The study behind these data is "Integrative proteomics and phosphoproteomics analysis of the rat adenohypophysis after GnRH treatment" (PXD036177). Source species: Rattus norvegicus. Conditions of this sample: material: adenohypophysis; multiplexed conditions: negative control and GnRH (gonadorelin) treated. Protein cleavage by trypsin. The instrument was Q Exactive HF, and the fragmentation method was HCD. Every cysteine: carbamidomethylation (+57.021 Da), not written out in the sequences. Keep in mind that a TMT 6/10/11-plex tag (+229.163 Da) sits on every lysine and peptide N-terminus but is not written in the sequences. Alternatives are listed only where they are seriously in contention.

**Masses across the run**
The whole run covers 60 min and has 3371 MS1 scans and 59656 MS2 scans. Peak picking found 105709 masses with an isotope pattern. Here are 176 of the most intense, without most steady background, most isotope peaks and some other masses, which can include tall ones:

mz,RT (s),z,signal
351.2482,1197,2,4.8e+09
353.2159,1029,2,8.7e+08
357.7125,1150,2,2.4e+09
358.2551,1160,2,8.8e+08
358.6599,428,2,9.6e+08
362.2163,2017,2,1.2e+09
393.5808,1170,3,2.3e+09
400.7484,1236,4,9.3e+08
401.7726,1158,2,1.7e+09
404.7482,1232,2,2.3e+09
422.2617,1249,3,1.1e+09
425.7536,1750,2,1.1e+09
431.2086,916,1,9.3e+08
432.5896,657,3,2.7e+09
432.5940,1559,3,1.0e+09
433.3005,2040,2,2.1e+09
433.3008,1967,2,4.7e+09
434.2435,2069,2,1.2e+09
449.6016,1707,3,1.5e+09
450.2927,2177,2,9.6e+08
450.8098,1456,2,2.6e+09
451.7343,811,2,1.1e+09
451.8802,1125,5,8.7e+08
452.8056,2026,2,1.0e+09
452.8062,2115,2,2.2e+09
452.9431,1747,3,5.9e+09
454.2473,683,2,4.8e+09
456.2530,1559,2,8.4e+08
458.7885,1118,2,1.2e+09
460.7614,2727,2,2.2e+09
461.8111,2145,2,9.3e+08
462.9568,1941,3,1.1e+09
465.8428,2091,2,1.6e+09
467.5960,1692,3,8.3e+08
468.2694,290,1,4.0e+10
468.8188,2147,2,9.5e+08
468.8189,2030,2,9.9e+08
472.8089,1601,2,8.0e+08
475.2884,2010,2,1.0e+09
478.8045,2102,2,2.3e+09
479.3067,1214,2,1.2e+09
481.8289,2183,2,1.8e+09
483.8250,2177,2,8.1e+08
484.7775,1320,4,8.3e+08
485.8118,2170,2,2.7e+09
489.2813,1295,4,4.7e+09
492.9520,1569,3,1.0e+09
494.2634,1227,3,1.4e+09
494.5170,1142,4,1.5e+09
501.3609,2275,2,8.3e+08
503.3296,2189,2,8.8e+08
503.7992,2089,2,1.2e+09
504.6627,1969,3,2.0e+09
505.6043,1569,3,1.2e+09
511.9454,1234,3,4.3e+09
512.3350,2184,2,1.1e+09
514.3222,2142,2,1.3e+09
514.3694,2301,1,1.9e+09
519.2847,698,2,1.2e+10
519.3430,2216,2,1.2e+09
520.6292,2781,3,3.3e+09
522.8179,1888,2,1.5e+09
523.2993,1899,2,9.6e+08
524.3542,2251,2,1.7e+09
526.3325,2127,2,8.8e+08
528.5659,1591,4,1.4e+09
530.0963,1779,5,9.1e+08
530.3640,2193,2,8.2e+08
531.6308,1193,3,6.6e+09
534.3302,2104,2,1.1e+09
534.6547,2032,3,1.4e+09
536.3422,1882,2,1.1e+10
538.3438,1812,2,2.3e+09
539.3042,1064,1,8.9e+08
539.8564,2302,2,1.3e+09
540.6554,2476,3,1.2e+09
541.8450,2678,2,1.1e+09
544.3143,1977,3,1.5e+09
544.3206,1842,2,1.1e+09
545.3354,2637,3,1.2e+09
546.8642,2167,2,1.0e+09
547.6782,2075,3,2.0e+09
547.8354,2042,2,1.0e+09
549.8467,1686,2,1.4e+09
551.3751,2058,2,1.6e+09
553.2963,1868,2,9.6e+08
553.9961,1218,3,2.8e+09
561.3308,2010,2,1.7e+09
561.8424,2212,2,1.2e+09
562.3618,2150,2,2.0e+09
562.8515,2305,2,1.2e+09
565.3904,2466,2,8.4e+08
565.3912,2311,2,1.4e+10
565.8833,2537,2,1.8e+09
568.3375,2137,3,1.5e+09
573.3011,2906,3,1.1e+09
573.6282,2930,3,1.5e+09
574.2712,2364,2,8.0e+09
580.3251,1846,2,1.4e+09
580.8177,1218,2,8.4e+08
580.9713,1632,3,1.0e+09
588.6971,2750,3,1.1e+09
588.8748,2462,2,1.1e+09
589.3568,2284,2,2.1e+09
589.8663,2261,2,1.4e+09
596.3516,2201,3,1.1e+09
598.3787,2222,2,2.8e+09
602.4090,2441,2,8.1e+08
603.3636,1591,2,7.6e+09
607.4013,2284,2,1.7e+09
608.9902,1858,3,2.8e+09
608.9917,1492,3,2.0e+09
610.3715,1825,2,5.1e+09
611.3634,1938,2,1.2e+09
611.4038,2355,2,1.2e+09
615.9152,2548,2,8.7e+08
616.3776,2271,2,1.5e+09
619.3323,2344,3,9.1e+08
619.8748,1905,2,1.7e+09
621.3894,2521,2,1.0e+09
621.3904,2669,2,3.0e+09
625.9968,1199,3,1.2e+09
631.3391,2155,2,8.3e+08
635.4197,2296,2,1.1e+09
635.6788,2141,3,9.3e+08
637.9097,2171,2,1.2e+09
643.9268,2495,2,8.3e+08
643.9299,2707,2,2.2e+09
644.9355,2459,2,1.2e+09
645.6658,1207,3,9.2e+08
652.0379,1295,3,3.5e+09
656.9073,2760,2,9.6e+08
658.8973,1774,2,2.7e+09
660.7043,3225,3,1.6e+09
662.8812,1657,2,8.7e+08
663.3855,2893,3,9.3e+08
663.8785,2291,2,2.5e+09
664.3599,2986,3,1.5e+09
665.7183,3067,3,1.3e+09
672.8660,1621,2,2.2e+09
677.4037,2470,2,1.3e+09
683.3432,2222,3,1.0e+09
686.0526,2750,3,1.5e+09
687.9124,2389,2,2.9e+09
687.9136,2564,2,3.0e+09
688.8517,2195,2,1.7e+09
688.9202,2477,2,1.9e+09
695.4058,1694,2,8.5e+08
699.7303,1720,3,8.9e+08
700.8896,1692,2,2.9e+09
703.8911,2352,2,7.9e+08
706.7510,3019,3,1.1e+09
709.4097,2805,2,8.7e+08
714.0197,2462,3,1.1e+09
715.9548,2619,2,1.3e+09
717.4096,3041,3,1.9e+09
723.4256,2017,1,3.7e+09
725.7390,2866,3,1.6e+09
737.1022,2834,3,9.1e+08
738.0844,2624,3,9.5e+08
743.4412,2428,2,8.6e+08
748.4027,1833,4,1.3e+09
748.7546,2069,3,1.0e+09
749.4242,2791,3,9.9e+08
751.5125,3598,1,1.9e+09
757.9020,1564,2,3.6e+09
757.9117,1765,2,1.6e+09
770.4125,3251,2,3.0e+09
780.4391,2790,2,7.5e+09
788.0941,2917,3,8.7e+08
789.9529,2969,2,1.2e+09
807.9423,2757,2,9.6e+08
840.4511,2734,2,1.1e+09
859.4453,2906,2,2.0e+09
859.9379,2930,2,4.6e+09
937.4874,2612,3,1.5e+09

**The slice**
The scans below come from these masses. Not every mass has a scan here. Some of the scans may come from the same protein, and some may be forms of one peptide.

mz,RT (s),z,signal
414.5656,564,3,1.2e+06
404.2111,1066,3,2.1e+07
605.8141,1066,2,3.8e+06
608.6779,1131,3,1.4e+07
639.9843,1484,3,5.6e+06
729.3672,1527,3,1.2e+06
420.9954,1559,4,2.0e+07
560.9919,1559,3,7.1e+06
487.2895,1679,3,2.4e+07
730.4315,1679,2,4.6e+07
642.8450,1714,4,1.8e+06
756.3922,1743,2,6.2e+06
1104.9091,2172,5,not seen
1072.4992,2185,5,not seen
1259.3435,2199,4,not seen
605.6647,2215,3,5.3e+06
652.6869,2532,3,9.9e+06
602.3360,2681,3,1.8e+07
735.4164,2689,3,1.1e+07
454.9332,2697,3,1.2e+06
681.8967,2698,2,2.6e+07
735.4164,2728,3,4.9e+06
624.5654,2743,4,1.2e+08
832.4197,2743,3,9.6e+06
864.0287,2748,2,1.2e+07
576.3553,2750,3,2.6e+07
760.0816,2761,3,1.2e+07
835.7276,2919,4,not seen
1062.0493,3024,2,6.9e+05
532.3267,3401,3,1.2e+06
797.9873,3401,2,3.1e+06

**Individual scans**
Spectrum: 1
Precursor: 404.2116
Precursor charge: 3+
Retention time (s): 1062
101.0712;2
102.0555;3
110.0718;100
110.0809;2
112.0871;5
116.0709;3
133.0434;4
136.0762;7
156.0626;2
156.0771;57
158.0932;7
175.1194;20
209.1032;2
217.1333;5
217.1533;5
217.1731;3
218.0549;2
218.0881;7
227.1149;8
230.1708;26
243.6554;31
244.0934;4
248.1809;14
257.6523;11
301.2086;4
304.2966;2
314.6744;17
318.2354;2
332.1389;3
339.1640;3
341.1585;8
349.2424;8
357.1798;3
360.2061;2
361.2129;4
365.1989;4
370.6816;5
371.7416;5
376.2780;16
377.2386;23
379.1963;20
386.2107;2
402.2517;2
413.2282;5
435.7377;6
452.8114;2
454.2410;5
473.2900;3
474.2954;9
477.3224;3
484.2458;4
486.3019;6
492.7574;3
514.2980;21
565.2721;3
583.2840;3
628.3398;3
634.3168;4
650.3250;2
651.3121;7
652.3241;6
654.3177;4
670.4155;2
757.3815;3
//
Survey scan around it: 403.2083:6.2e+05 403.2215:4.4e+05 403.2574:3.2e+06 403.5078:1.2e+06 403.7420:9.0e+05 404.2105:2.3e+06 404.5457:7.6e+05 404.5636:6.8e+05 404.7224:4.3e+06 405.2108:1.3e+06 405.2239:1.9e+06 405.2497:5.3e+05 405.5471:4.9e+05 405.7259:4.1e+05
Top hit: FHNELNAH 0.99
Source protein: Nucleoprotein TPR (Tpr, F1MA98)
Assigned peaks: imm. E (102.0555) | imm. H (110.0718) | y1 (156.0771) | y2-H2O (209.1032) | y2 (227.1149) | intact tag (230.1708) | internal NE (244.0934) | b2++ (257.6523) | b3++ (314.6744) | internal NEL-H2O (339.1640) | y3 (341.1585) | a1 (349.2424) | internal NEL (357.1798) | b4-NH3++ (370.6816) | b1 (377.2386) | b4++ (379.1963) | b5++ (435.7377) | y4 (454.2410) | b6-NH3++ (484.2458) | a2 (486.3019) | b6++ (492.7574) | b2 (514.2980) | y5-H2O (565.2721) | y5 (583.2840) | b3 (628.3398) | b4 (757.3815)

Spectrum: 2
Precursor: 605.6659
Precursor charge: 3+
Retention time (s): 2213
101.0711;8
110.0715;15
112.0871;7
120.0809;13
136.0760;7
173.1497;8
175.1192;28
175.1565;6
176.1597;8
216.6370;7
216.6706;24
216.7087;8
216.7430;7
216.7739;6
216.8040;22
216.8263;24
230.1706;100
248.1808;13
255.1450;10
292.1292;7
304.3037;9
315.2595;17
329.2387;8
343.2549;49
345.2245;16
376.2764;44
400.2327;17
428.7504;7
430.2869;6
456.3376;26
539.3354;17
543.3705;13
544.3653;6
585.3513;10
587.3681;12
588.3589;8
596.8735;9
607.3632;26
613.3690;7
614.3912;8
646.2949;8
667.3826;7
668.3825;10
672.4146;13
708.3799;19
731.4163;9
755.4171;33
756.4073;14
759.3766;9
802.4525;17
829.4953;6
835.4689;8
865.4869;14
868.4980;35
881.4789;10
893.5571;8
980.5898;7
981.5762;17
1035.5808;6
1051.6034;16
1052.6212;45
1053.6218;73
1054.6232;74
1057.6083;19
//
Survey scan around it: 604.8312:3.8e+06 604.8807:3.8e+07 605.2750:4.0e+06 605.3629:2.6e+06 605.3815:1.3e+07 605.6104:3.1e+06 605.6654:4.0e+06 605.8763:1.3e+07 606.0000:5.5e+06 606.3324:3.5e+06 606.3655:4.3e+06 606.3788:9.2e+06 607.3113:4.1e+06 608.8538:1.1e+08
Top hit: RPFPETVLMDQPR 0.90
Source protein: Similar to RIKEN cDNA C130096D04 gene (Predicted) (Tcp11l1, A6HNU7)
Assigned peaks: imm. Q (101.0711) | imm. R-NH3 (112.0871) | imm. F (120.0809) | y1 (175.1192) | intact tag (230.1706) | y2-NH3 (255.1450) | y3 (400.2327) | b5++ (428.7504) | b8++ (585.3513) | b3-NH3 (613.3690) | y5 (646.2949) | b10++ (708.3799) | y6 (759.3766)

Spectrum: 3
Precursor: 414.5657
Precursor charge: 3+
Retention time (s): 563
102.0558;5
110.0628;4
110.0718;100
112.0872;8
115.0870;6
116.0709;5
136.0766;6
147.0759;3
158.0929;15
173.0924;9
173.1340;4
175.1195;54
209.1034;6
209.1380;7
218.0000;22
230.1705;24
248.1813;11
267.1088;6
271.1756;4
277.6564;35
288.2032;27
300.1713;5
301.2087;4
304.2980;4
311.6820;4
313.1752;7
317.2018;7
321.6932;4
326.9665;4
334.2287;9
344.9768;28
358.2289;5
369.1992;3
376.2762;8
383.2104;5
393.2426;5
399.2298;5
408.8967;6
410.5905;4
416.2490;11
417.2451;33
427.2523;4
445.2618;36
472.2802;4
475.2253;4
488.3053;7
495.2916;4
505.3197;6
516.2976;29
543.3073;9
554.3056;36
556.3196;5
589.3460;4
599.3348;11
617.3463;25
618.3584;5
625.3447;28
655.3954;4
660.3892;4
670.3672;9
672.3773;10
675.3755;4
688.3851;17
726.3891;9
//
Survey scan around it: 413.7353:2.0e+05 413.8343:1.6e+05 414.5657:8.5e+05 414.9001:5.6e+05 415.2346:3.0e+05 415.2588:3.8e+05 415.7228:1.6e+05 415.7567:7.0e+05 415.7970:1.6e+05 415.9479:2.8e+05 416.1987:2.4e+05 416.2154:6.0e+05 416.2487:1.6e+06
Top hit: SQATAHELR 0.99
Source protein: Phospholipase D1 (Pld1, P70496)
Assigned peaks: imm. E (102.0558) | imm. H (110.0718) | imm. R-NH3 (112.0872) | y1-NH3 (158.0929) | internal AT (173.0924) | y1 (175.1195) | internal AH (209.1034) | intact tag (230.1705) | internal HE (267.1088) | y2-NH3 (271.1756) | y4++ (277.6564) | y2 (288.2032) | y5++ (313.1752) | b1 (317.2018) | y3 (417.2451) | b2-H2O (427.2523) | b2 (445.2618) | a3 (488.3053) | b3 (516.2976) | y4 (554.3056) | b4-H2O (599.3348) | b4 (617.3463) | y5 (625.3447) | a5 (660.3892) | b5-H2O (670.3672) | b5 (688.3851) | y6 (726.3891)

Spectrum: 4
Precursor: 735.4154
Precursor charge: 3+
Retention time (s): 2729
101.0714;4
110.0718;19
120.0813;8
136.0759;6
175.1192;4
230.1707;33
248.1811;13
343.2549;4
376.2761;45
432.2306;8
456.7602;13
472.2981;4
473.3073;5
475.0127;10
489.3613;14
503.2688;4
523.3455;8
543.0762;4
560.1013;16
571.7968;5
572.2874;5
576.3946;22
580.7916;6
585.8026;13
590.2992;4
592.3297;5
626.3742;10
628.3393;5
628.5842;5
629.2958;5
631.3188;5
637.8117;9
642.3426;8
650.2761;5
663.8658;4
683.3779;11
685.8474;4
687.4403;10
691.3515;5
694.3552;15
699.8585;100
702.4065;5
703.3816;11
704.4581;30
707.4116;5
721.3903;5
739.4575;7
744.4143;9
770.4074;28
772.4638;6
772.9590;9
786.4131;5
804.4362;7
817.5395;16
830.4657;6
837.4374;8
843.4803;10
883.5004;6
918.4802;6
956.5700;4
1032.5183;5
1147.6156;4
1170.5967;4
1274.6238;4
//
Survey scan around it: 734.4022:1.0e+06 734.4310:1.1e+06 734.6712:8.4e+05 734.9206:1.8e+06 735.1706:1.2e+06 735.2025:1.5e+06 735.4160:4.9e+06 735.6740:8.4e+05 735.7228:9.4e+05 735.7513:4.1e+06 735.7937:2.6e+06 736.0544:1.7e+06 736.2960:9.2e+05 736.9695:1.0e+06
Top hit: SN(deam)ASLTNNQNLIQSLK 0.98
Source protein: Nucleoprotein TPR (Tpr, F1MA98)
Assigned peaks: imm. Q (101.0714) | intact tag (230.1707) | y1 (376.2761) | b2 (432.2306) | y2 (489.3613) | b3 (503.2688) | b4-H2O (572.2874) | y3 (576.3946) | b4 (590.2992) | b5 (703.3816) | y4 (704.4581) | b6-H2O (786.4131) | b6 (804.4362) | y5 (817.5395) | b7 (918.4802) | b8 (1032.5183) | b10 (1274.6238)

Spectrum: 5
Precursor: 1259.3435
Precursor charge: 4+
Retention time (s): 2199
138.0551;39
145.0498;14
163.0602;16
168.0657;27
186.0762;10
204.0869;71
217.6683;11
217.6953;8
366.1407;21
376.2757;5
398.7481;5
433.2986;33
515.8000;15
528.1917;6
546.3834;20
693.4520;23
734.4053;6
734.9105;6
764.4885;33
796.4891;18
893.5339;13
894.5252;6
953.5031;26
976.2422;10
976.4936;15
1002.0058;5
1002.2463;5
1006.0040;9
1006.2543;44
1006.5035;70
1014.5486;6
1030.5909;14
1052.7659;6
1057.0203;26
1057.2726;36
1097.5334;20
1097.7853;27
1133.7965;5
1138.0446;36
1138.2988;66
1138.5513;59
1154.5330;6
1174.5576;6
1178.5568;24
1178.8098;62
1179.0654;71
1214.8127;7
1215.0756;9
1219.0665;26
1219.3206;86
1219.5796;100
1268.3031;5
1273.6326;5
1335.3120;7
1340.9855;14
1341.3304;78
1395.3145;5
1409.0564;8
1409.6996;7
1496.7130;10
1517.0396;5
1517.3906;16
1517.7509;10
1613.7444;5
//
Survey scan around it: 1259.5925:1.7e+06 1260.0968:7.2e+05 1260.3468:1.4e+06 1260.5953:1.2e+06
Top hit: unknown

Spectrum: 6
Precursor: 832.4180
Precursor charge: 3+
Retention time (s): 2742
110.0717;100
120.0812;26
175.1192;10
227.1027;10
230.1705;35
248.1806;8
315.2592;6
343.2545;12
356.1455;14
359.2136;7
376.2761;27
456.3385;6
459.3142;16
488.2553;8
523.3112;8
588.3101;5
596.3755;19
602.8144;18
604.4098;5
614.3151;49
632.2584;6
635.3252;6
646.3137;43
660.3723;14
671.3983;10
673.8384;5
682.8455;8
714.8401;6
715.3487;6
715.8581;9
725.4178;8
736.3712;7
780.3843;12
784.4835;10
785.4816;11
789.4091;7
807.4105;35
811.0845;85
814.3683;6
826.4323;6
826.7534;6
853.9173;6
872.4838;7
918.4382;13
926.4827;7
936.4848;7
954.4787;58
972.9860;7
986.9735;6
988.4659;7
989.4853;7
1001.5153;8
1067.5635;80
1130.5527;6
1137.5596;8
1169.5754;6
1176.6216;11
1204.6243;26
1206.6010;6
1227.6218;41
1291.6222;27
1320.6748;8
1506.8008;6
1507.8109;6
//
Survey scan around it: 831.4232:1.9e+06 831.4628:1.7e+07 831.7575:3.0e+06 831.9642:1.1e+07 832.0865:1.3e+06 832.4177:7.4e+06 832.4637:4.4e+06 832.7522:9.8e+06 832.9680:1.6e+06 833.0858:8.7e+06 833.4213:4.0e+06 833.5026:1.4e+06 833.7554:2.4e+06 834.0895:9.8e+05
Top hit: EEFTAFLHPEEFEHM(ox)K 0.99
Source protein: Reticulocalbin-1 (Rcn1, D3ZUB0)
Assigned peaks: imm. H (110.0717) | imm. F (120.0812) | internal PE (227.1027) | intact tag (230.1705) | internal PEE (356.1455) | b1 (359.2136) | y1 (376.2761) | y2-CH4SO (459.3142) | b2 (488.2553) | y2 (523.3112) | y3-CH4SO (596.3755) | b8++ (602.8144) | y8-CH4SO++ (614.3151) | internal PEEFE (632.2584) | b3 (635.3252) | y8++ (646.3137) | y3 (660.3723) | y9-CH4SO++ (682.8455) | y9++ (714.8401) | b10++ (715.8581) | y4-CH4SO (725.4178) | b4 (736.3712) | b11++ (780.3843) | y4 (789.4091) | b5 (807.4105) | parent-CH4SO+++ (811.0845) | b12++ (853.9173) | y5-CH4SO (872.4838) | b13++ (918.4382) | a6 (926.4827) | y5 (936.4848) | b6 (954.4787) | b14++ (986.9735) | b7 (1067.5635) | a8 (1176.6216) | b8 (1204.6243) | y8-CH4SO (1227.6218) | y8 (1291.6222)

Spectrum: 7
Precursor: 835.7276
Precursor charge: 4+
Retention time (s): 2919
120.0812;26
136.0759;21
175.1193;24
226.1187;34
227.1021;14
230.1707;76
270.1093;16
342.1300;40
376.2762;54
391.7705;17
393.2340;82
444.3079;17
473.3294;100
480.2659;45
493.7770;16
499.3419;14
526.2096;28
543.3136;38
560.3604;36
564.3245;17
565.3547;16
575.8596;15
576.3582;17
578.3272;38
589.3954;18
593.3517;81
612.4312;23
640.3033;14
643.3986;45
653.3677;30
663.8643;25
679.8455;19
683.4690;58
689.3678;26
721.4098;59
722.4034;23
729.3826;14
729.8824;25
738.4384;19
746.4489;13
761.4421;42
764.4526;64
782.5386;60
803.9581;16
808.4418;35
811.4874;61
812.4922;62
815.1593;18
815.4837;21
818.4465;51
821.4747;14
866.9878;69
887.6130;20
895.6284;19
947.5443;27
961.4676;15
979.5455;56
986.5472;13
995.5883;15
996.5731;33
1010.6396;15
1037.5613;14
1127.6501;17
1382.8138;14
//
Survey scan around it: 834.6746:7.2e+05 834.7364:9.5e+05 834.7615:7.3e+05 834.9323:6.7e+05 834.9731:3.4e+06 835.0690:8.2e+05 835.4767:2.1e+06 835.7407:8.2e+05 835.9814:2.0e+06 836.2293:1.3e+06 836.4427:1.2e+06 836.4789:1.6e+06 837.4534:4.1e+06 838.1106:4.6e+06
Top hit: GVLIAVLDTGVDPGAPGM(ox)QVTTDGKPK 0.90
Source protein: Tripeptidyl-peptidase 2 (Tpp2, Q64560)
Assigned peaks: internal PGA (226.1187) | intact tag (230.1707) | internal DPG (270.1093) | y1 (376.2762) | y4++ (444.3079) | y2 (473.3294) | b3 (499.3419) | y12+++ (578.3272) | b4 (612.4312) | y8-H2O++ (643.3986) | y15+++ (653.3677) | b5 (683.4690) | b6 (782.5386) | y12++ (866.9878) | y4 (887.6130) | b7 (895.6284) | y15-CH4SO++ (947.5443) | y15++ (979.5455) | b8 (1010.6396) | b12 (1382.8138)

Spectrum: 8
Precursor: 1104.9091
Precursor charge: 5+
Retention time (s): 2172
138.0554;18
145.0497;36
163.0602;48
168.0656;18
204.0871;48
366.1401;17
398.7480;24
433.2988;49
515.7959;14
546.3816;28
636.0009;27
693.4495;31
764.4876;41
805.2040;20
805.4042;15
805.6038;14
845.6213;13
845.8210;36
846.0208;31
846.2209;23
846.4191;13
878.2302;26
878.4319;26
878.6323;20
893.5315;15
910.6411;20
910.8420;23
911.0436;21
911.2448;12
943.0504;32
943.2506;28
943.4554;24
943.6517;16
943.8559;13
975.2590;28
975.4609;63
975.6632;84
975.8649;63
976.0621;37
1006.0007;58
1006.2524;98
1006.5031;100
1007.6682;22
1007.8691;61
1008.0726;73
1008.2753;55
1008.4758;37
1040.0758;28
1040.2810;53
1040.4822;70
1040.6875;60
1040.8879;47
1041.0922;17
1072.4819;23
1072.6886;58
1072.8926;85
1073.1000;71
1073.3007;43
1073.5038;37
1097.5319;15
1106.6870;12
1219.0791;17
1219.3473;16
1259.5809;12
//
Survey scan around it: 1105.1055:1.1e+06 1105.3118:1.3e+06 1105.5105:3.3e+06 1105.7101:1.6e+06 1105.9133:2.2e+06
Top hit: VVRPDSELGERPPEDN(HexNAc2Hex8)QSFQYDHEAFLGK 0.90
Source protein: Reticulocalbin-1 (Rcn1, D3ZUB0)
Assigned peaks: oxonium HexNAc fragment (138.0554) | oxonium HexNAc-2H2O (168.0656) | oxonium HexNAc (204.0871) | oxonium HexHexNAc (366.1401) | b5++ (398.7480) | y2 (433.2988) | y7++ (515.7959) | y3 (546.3816) | b15+++ (636.0009) | y4 (693.4495) | y5 (764.4876) | Y2^5 (845.6213) | Y2^5 13C (845.8210) | Y2^5 13C2 (846.0208) | Y2^5 13C3 (846.2209) | y6 (893.5315) | Y1++++ (1006.0007) | Y1++++ 13C (1006.2524) | Y1++++ 13C2 (1006.5031)

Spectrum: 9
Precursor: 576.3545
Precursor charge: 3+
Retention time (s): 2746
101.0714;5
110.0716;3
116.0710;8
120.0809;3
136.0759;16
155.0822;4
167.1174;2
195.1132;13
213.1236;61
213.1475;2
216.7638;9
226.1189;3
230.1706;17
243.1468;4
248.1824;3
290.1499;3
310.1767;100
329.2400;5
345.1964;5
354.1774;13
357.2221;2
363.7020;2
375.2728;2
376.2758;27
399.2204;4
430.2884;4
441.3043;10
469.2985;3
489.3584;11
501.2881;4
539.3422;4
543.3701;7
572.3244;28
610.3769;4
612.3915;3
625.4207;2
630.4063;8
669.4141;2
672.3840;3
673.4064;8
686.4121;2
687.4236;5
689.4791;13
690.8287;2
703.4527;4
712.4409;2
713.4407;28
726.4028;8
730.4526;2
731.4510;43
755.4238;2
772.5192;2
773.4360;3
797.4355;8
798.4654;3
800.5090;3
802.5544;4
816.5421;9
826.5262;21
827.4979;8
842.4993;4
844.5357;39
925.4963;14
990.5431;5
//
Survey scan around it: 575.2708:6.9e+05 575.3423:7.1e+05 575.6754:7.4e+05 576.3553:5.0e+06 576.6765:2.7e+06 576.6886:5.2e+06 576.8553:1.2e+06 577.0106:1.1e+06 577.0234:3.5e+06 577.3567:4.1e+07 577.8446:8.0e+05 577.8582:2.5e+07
Top hit: N(deam)GVAPGAQILSIK 0.99
Source protein: Tripeptidyl-peptidase 2 (Tpp2, Q64560)
Assigned peaks: imm. Q (101.0714) | intact tag (230.1706) | b1 (345.1964) | y1 (376.2758) | y2 (489.3584) | b3 (501.2881) | b4 (572.3244) | y4 (689.4791) | b6 (726.4028) | b7 (797.4355) | y5 (802.5544) | b8 (925.4963)

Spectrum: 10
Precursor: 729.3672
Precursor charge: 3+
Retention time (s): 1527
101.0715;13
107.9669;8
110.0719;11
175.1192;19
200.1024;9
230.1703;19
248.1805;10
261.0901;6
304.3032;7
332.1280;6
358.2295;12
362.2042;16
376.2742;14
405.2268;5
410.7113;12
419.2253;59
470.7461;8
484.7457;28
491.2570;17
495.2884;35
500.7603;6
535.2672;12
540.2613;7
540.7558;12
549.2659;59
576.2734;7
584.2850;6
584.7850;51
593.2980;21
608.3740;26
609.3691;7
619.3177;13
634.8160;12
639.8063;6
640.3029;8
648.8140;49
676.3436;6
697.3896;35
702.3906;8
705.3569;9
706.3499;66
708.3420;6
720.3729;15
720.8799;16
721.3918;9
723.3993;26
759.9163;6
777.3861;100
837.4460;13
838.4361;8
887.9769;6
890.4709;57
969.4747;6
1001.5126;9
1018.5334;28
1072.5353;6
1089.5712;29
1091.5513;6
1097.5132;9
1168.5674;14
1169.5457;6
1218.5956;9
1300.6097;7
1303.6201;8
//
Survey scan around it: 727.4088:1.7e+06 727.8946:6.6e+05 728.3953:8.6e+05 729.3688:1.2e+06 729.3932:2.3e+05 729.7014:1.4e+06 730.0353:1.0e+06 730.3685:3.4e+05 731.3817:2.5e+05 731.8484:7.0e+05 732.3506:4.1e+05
Top hit: QHLN(deam)NMEAQLASQSTQR 0.98
Source protein: Nucleoprotein TPR (Tpr, F1MA98)
Assigned peaks: imm. Q (101.0715) | imm. H (110.0719) | y1 (175.1192) | internal AQ (200.1024) | intact tag (230.1703) | internal ME (261.0901) | internal MEA (332.1280) | b1 (358.2295) | b4++ (362.2042) | b5-NH3++ (410.7113) | b5++ (419.2253) | b6++ (484.7457) | y4 (491.2570) | b2 (495.2884) | y9-H2O++ (500.7603) | b7-H2O++ (540.2613) | b7-NH3++ (540.7558) | b7++ (549.2659) | b8-NH3++ (576.2734) | b8++ (584.7850) | b3 (608.3740) | y5 (619.3177) | b9-H2O++ (639.8063) | b9-NH3++ (640.3029) | b9++ (648.8140) | b10++ (705.3569) | y6 (706.3499) | b4 (723.3993) | y7 (777.3861) | b5 (837.4460) | y8 (890.4709) | y9 (1018.5334) | y10-NH3 (1072.5353) | y10 (1089.5712) | b8 (1168.5674)

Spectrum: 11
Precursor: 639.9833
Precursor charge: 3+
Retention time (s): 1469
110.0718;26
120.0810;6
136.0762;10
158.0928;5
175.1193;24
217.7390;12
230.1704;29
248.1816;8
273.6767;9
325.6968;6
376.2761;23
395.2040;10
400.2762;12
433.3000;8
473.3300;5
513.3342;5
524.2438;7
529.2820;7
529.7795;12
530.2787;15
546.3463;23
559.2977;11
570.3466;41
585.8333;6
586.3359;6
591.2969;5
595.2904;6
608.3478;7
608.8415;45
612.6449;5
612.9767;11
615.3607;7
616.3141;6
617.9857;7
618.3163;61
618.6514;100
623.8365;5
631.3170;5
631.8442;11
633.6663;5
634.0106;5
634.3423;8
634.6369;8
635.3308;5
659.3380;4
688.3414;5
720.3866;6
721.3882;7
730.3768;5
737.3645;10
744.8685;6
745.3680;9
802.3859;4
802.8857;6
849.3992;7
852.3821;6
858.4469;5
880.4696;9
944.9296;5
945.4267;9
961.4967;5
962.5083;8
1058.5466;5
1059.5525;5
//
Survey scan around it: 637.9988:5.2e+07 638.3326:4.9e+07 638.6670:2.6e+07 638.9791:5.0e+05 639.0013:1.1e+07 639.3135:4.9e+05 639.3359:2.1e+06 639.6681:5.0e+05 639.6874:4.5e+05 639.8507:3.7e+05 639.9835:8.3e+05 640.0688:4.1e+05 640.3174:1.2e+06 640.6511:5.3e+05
Top hit: RYEM(ox)LQDNVEGYR 0.90
Source protein: Nucleoprotein TPR (Tpr, F1MA98)
Assigned peaks: imm. Y (136.0762) | y1-NH3 (158.0928) | y1 (175.1193) | intact tag (230.1704) | y3 (395.2040) | y4 (524.2438) | b7++ (591.2969) | parent-CH4SO+++ (618.6514) | y6 (737.3645) | y7 (852.3821)

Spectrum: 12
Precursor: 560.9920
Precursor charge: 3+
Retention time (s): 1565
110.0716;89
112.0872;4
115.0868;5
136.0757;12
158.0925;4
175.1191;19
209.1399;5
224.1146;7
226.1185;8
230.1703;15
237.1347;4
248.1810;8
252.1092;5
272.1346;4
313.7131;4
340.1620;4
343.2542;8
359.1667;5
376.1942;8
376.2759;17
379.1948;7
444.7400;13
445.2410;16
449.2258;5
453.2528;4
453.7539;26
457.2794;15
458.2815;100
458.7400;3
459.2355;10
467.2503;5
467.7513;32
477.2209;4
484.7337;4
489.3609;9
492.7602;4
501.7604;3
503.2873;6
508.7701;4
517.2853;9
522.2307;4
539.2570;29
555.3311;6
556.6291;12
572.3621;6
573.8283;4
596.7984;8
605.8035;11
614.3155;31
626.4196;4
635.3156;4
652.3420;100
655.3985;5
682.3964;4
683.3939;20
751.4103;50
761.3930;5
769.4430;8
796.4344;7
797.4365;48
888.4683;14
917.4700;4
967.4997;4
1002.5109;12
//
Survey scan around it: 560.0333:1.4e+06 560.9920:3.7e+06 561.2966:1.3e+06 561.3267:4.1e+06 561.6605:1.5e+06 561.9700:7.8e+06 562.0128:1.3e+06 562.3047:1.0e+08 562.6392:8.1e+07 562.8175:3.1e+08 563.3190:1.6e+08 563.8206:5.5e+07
Compared with scan 1, this peptide measures about 470.34 Da heavier. Shared peaks include scan 1's b4++ and b6++. Moved by the same mass: that scan's y1 to 626.4196 (y3 here).
Top hit: FHNELNAHIK 0.99
Source protein: Nucleoprotein TPR (Tpr, F1MA98)
Assigned peaks: imm. H (110.0716) | intact tag (230.1703) | y3++ (313.7131) | y1 (376.2759) | b4++ (379.1948) | y2 (489.3609) | b6++ (492.7602) | y3 (626.4196)

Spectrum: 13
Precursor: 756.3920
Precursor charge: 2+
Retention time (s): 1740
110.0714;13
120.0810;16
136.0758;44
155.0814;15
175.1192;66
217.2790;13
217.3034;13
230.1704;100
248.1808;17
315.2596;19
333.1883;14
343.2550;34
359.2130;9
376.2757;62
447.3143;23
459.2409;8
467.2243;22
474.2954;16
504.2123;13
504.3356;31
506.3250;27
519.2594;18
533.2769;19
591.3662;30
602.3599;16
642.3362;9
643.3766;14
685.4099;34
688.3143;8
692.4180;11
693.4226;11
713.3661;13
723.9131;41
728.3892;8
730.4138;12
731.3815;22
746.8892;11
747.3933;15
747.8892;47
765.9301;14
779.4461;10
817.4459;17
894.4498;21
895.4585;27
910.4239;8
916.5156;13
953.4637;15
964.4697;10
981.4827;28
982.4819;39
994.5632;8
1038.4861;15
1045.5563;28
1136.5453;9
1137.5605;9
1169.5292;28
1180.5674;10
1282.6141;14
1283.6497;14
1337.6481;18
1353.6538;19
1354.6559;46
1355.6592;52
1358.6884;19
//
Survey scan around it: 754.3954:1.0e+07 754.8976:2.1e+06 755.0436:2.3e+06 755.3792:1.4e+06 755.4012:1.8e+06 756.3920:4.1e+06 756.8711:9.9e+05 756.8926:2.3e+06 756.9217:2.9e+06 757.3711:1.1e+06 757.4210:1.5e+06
Top hit: LMQQSVEYER 0.99
Source protein: Similar to RIKEN cDNA C130096D04 gene (Predicted) (Tcp11l1, A6HNU7)
Assigned peaks: imm. Y (136.0758) | y1 (175.1192) | intact tag (230.1704) | a1 (315.2596) | b1 (343.2550) | y3 (467.2243) | b2 (474.2954) | b3 (602.3599) | b4 (730.4138) | b5 (817.4459) | y7 (910.4239) | b6 (916.5156) | y8 (1038.4861) | b7 (1045.5563) | y9 (1169.5292)

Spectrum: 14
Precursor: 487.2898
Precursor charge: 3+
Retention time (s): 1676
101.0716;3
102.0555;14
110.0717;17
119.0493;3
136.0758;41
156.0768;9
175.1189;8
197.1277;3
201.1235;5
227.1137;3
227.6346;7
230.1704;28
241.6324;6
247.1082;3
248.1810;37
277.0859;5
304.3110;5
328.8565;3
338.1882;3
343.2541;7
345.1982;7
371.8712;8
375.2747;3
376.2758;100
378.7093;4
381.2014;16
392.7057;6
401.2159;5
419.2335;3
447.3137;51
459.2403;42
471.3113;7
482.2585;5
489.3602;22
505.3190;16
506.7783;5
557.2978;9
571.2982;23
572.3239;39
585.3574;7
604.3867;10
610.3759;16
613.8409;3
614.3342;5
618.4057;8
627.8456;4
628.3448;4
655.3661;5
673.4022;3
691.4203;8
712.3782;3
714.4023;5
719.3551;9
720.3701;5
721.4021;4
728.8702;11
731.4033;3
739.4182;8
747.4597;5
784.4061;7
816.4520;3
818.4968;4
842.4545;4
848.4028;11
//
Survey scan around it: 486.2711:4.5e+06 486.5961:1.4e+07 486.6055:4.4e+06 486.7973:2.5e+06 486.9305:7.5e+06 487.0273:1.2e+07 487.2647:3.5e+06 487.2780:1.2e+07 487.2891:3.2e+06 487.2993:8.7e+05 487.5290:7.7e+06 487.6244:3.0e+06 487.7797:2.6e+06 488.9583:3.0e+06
Top hit: LQNEQLEK 0.99
Source protein: Nucleoprotein TPR (Tpr, F1MA98)
Assigned peaks: imm. Q (101.0716) | imm. E (102.0555) | intact tag (230.1704) | b1 (343.2541) | y1 (376.2758) | b2 (471.3113) | y2 (505.3190) | b3 (585.3574) | y3 (618.4057) | b4 (714.4023) | b5 (842.4545)

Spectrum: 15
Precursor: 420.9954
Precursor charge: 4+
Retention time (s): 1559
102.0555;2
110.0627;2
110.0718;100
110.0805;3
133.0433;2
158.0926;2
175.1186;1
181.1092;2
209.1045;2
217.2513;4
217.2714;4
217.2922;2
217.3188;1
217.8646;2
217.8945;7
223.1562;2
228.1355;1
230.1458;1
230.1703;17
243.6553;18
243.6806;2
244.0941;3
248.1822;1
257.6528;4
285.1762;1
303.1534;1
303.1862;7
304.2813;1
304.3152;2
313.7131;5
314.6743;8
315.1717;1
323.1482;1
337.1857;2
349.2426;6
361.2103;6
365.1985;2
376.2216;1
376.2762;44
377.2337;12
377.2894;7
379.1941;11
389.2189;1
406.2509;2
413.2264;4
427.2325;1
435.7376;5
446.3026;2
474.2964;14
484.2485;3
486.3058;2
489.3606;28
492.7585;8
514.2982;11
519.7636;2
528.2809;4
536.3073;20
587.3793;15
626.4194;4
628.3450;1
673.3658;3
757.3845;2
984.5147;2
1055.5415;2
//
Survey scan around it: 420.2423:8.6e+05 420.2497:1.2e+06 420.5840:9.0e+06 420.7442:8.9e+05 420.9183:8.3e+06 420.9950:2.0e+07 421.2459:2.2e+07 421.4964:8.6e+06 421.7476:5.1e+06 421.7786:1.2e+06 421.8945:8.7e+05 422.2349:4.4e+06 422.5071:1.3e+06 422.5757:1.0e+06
Same neutral mass as scan 12, at another charge and at about the same time. Recurring here: that scan's b4++, b6++, y1, y2, y3 and y3++.
Top hit: FHNELNAHIK 0.99
Source protein: Nucleoprotein TPR (Tpr, F1MA98)
Assigned peaks: imm. E (102.0555) | imm. H (110.0718) | internal AH-CO (181.1092) | internal AH (209.1045) | internal LN (228.1355) | intact tag (230.1703) | internal NE (244.0941) | b2++ (257.6528) | y3++ (313.7131) | b3++ (314.6743) | internal NAH (323.1482) | a1 (349.2426) | y1 (376.2762) | b4++ (379.1941) | y5++ (406.2509) | b5++ (435.7376) | b6-NH3++ (484.2485) | a2 (486.3058) | y2 (489.3606) | b6++ (492.7585) | b2 (514.2982) | b7-NH3++ (519.7636) | b7++ (528.2809) | y3 (626.4194) | b3 (628.3450) | b4 (757.3845) | b6 (984.5147) | b7 (1055.5415)

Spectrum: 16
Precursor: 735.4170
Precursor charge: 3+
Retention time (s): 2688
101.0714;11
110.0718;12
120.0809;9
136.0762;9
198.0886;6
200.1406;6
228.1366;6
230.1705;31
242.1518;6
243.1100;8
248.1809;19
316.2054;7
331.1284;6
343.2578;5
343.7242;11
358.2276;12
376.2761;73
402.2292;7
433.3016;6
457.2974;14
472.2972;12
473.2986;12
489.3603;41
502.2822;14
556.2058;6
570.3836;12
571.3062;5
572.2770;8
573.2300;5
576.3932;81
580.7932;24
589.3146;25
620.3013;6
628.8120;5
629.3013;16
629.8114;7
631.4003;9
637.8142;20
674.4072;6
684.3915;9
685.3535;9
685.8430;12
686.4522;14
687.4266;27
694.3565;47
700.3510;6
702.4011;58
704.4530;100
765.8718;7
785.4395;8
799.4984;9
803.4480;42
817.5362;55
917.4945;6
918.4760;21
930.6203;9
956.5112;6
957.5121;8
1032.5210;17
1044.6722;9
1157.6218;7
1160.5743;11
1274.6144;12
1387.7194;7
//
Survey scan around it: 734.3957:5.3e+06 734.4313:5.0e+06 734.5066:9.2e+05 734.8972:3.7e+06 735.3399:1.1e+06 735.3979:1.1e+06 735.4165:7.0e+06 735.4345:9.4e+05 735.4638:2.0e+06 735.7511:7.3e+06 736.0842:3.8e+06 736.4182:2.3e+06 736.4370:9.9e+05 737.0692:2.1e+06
Same precursor as scan 4. A modification may sit on another residue here, which would move the fragments between the two sites. Shared peaks include scan 4's b7, b8, b10, y1, y2, y3, y4 and y5.
Top hit: SNASLTN(deam)NQNLIQSLK 0.75; alternatively SNASLTNN(deam)QNLIQSLK 0.25
Source protein: Nucleoprotein TPR (Tpr, F1MA98)
Assigned peaks under the best match: imm. Q (101.0714) | internal NL-CO (200.1406) | internal NL (228.1366) | intact tag (230.1705) | internal IQ (242.1518) | internal NQ (243.1100) | internal TN(deam)N (331.1284) | y4-H2O++ (343.7242) | y1 (376.2761) | y6-NH3++ (457.2974) | y2 (489.3603) | b3 (502.2822) | b4-H2O (571.3062) | y3 (576.3932) | b4 (589.3146) | a5 (674.4072) | b5-H2O (684.3915) | y4-NH3 (687.4266) | b5 (702.4011) | y4 (704.4530) | b6-H2O (785.4395) | b6 (803.4480) | y5 (817.5362) | b7 (918.4760) | y6 (930.6203) | b8 (1032.5210) | y7 (1044.6722) | b9 (1160.5743) | b10 (1274.6144)

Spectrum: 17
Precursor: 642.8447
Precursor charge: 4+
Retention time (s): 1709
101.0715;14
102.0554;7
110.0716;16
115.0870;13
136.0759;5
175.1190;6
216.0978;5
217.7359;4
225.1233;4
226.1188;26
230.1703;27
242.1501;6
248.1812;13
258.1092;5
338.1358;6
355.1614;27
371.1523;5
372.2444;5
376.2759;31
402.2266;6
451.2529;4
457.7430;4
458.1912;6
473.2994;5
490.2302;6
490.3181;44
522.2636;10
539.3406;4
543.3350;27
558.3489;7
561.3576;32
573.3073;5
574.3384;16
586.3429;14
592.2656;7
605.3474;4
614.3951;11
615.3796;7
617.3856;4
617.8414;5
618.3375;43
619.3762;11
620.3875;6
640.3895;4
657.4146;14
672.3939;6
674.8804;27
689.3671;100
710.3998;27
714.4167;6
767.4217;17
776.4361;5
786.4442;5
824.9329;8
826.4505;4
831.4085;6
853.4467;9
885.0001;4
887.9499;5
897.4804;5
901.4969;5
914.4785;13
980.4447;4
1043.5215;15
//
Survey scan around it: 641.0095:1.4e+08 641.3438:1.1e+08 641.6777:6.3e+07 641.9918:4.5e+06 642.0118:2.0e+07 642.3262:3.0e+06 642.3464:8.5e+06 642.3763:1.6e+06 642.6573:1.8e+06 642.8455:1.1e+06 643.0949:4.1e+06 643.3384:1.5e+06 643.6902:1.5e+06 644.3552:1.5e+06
Top hit: KQEEFDIANN(deam)GSSQANK 0.95
Source protein: Tripeptidyl-peptidase 2 (Tpp2, Q64560)
Assigned peaks: imm. Q (101.0715) | imm. E (102.0554) | intact tag (230.1703) | y1 (376.2759) | y2 (490.3181) | y3 (561.3576) | b6++ (618.3375) | y4-NH3 (672.3939) | b7++ (674.8804) | b8++ (710.3998) | b9++ (767.4217) | b10++ (824.9329) | b11++ (853.4467) | b12-H2O++ (887.9499)

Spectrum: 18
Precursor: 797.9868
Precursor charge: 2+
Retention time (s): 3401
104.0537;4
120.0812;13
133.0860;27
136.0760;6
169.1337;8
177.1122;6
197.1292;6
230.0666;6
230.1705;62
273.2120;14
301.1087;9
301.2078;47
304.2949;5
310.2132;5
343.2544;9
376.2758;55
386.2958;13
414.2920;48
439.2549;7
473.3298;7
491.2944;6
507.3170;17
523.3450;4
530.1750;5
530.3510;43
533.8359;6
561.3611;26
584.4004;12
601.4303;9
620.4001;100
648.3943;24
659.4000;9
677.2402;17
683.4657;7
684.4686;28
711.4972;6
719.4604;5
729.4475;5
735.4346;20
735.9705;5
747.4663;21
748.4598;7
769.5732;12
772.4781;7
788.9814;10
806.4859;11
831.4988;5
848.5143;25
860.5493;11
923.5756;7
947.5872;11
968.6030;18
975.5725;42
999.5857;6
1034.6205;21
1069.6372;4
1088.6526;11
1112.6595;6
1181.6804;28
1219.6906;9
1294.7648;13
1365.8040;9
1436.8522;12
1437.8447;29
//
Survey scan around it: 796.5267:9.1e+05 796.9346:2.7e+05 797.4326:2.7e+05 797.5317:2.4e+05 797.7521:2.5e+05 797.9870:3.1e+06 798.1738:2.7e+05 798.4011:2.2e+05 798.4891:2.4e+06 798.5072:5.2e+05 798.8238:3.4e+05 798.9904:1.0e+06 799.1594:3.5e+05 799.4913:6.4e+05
Top hit: AIFSVLDLMK 0.99
Source protein: Similar to RIKEN cDNA C130096D04 gene (Predicted) (Tcp11l1, A6HNU7)
Assigned peaks: imm. M (104.0537) | imm. F (120.0812) | intact tag (230.1705) | a1 (273.2120) | b1 (301.2078) | y1 (376.2758) | a2 (386.2958) | b2 (414.2920) | y2 (507.3170) | b3 (561.3611) | y3 (620.4001) | b4 (648.3943) | b5-H2O (729.4475) | y4 (735.4346) | b5 (747.4663) | parent-H2O++ (788.9814) | y5 (848.5143) | b6 (860.5493) | y6 (947.5872) | b7 (975.5725) | y7 (1034.6205) | b8 (1088.6526) | y8 (1181.6804) | b9 (1219.6906) | y9 (1294.7648)
Probable co-eluting peptide: QLLWGPALLVTPVLEPGK/3 at m/z 797.16, with y3 (530.3510) | b3 (584.4004) | y5 (772.4781) | y7 (968.6030)

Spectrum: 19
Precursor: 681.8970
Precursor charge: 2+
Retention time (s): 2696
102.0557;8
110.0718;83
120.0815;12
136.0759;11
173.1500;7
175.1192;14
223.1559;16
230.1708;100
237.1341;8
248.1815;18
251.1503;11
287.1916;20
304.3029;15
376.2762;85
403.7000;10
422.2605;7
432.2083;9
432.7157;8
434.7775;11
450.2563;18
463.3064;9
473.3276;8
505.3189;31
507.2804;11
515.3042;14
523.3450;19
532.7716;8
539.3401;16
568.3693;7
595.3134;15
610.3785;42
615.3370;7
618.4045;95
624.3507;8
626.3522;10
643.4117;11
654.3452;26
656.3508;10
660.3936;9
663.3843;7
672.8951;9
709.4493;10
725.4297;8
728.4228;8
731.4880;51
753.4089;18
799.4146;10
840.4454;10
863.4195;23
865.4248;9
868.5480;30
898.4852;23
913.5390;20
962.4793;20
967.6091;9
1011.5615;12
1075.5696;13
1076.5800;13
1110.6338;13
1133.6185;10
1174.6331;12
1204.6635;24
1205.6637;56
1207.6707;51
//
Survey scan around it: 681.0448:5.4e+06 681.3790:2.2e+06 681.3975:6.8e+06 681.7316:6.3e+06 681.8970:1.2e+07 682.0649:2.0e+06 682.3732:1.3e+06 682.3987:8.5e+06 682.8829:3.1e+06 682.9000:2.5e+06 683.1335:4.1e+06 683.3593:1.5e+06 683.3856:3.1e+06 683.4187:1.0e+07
Top hit: GYGFVSFK 0.99
Source protein: RNA-binding protein 42 (Rbm42, Q6AXT7)
Assigned peaks: imm. F (120.0815) | imm. Y (136.0759) | intact tag (230.1708) | b1 (287.1916) | y1 (376.2762) | a2 (422.2605) | b2 (450.2563) | b3 (507.2804) | y2 (523.3450) | y3 (610.3785) | a4 (626.3522) | b4 (654.3452) | parent-H2O++ (672.8951) | y4 (709.4493) | b5 (753.4089) | b6 (840.4454) | y6 (913.5390)

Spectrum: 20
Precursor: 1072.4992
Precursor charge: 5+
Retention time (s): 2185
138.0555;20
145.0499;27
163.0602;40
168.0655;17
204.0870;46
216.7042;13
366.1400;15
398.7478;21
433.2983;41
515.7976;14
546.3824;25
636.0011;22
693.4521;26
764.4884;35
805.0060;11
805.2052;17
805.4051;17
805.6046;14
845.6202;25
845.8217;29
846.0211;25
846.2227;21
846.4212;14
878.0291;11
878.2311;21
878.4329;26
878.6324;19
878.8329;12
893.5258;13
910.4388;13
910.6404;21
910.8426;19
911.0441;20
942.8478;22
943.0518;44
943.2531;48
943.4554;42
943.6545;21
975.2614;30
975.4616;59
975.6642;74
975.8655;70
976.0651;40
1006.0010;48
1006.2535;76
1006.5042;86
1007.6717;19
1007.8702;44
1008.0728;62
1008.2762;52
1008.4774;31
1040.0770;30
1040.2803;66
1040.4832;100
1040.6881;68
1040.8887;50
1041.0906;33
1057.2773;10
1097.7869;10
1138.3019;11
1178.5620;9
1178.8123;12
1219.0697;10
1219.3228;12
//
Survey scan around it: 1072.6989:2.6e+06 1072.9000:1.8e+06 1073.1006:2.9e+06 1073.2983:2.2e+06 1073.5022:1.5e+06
Top hit: VVRPDSELGERPPEDN(HexNAc2Hex7)QSFQYDHEAFLGK 0.90
Source protein: Reticulocalbin-1 (Rcn1, D3ZUB0)
Assigned peaks: oxonium HexNAc fragment (138.0555) | oxonium HexNAc-2H2O (168.0655) | oxonium HexNAc (204.0870) | oxonium HexHexNAc (366.1400) | b5++ (398.7478) | y2 (433.2983) | y7++ (515.7976) | y3 (546.3824) | b15+++ (636.0011) | y4 (693.4521) | y5 (764.4884) | Y1^5 (805.0060) | Y1^5 13C (805.2052) | Y1^5 13C2 (805.4051) | Y1^5 13C3 (805.6046) | Y2^5 (845.6202) | Y2^5 13C (845.8217) | Y2^5 13C2 (846.0211) | Y2^5 13C3 (846.2227) | Y3^5 (878.0291) | Y3^5 13C (878.2311) | Y3^5 13C2 (878.4329) | Y3^5 13C3 (878.6324) | y6 (893.5258) | Y4^5 (910.4388) | Y4^5 13C (910.6404) | Y4^5 13C2 (910.8426) | Y4^5 13C3 (911.0441) | Y5^5 (942.8478) | Y5^5 13C (943.0518) | Y5^5 13C2 (943.2531) | Y5^5 13C3 (943.4554) | Y1++++ (1006.0010) | Y1++++ 13C (1006.2535) | Y1++++ 13C2 (1006.5042)

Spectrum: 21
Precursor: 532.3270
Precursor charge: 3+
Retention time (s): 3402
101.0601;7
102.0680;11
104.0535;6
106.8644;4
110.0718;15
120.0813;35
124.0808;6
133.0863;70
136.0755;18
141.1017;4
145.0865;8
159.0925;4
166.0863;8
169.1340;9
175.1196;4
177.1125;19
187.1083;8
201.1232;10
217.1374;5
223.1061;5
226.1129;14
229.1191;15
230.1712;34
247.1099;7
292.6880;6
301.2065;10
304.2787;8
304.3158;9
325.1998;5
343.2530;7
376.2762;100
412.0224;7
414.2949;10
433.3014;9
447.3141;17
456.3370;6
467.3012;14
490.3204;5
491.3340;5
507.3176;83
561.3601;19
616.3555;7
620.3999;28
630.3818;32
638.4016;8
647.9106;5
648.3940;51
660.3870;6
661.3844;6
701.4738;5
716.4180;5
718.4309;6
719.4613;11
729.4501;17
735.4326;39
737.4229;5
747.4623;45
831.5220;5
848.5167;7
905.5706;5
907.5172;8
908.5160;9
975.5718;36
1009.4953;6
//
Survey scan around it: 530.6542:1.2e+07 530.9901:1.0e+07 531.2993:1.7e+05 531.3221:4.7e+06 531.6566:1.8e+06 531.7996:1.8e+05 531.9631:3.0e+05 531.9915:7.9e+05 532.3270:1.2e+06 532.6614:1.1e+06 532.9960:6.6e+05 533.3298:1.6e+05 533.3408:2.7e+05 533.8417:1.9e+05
Same neutral mass as scan 18, in a different charge state and at about the same time. The peaks in common include scan 18's b4, b5, b7, y1, y2, y3, y4 and y5.
Top hit: AIFSVLDLMK 0.99
Source protein: Similar to RIKEN cDNA C130096D04 gene (Predicted) (Tcp11l1, A6HNU7)
Assigned peaks: imm. M (104.0535) | imm. F (120.0813) | internal SV (187.1083) | internal LD-CO (201.1232) | internal LD (229.1191) | intact tag (230.1712) | b1 (301.2065) | y1 (376.2762) | b2 (414.2949) | y2 (507.3176) | b3 (561.3601) | y3 (620.3999) | b4-H2O (630.3818) | b4 (648.3940) | b5-H2O (729.4501) | y4 (735.4326) | b5 (747.4623) | y5 (848.5167) | b7 (975.5718)

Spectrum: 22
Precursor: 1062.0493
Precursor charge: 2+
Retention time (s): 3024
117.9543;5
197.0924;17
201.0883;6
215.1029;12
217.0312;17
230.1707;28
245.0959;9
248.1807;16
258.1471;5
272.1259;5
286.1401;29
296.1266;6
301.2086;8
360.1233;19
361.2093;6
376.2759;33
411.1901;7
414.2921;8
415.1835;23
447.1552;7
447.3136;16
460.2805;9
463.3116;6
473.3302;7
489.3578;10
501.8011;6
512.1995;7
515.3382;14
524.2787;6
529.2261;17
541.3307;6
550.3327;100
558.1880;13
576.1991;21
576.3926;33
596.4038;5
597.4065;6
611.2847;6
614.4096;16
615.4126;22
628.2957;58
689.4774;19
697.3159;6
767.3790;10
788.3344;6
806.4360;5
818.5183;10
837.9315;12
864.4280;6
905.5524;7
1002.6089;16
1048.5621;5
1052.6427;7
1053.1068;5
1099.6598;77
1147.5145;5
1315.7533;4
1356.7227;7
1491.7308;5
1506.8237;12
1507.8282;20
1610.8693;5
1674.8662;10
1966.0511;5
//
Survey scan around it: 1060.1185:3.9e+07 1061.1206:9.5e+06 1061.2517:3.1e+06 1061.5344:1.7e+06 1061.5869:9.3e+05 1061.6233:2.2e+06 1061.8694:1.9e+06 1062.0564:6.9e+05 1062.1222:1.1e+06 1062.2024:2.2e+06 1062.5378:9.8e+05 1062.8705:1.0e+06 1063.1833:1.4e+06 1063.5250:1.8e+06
Top hit: MVFCPYYDEILSK 0.99
Source protein: Similar to RIKEN cDNA C130096D04 gene (Predicted) (Tcp11l1, A6HNU7)
Assigned peaks: intact tag (230.1707) | b1 (361.2093) | y1 (376.2759) | b2 (460.2805) | y2 (463.3116) | y3 (576.3926) | y4 (689.4774) | b4 (767.3790) | y5 (818.5183) | b5 (864.4280) | y9 (1356.7227)

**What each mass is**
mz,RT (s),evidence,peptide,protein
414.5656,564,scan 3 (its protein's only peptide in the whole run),SQATAHELR,Pld1 (rests on one peptide)
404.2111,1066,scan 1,FHNELNAH,Tpr
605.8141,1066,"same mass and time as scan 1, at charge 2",FHNELNAH,Tpr
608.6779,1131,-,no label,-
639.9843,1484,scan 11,RYEM(ox)LQDNVEGYR,Tpr
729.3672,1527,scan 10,QHLN(deam)NMEAQLASQSTQR,Tpr
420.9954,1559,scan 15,FHNELNAHIK,Tpr
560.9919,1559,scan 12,FHNELNAHIK,Tpr
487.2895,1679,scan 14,LQNEQLEK,Tpr
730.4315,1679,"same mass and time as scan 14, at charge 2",LQNEQLEK,Tpr
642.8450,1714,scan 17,KQEEFDIANN(deam)GSSQANK,Tpp2
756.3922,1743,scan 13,LMQQSVEYER,Tcp11l1
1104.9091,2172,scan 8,VVRPDSELGERPPEDN(HexNAc2Hex8)QSFQYDHEAFLGK,Rcn1
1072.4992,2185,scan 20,VVRPDSELGERPPEDN(HexNAc2Hex7)QSFQYDHEAFLGK,Rcn1
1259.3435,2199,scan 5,no label,-
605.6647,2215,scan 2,RPFPETVLMDQPR,Tcp11l1
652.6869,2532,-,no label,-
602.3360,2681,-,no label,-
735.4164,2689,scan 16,SNASLTN(deam)NQNLIQSLK (site uncertain),Tpr
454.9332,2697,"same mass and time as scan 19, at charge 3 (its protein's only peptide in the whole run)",GYGFVSFK,Rbm42 (rests on one peptide)
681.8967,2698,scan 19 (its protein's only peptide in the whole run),GYGFVSFK,Rbm42 (rests on one peptide)
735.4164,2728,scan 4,SN(deam)ASLTNNQNLIQSLK,Tpr
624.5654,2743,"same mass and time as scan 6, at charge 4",EEFTAFLHPEEFEHM(ox)K,Rcn1
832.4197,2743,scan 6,EEFTAFLHPEEFEHM(ox)K,Rcn1
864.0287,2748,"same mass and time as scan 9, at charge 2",N(deam)GVAPGAQILSIK,Tpp2
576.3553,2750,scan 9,N(deam)GVAPGAQILSIK,Tpp2
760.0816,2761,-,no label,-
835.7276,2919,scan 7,GVLIAVLDTGVDPGAPGM(ox)QVTTDGKPK,Tpp2
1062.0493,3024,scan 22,MVFCPYYDEILSK,Tcp11l1
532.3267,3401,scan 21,AIFSVLDLMK,Tcp11l1
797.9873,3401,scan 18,AIFSVLDLMK,Tcp11l1

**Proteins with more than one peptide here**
- Scans 1, 4, 10, 11, 12, 14, 15 and 16: 6 peptides of Nucleoprotein TPR (Tpr, F1MA98). These scans cover residues 275-284, 692-699, 724-736, 906-922 and 1385-1400 of its 2360 residues.
- Scans 2, 13, 18, 21 and 22: 4 peptides of Similar to RIKEN cDNA C130096D04 gene (Predicted) (Tcp11l1, A6HNU7). These scans cover residues 214-223, 238-247, 320-332 and 492-504 of its 509 residues.
- Scans 6, 8 and 20: 2 peptides of Reticulocalbin-1 (Rcn1, D3ZUB0). These scans cover residues 32-60 and 183-198 of its 325 residues.
- Scans 7, 9 and 17: 3 peptides of Tripeptidyl-peptidase 2 (Tpp2, Q64560). These scans cover residues 37-63, 152-168 and 283-295 of its 1249 residues.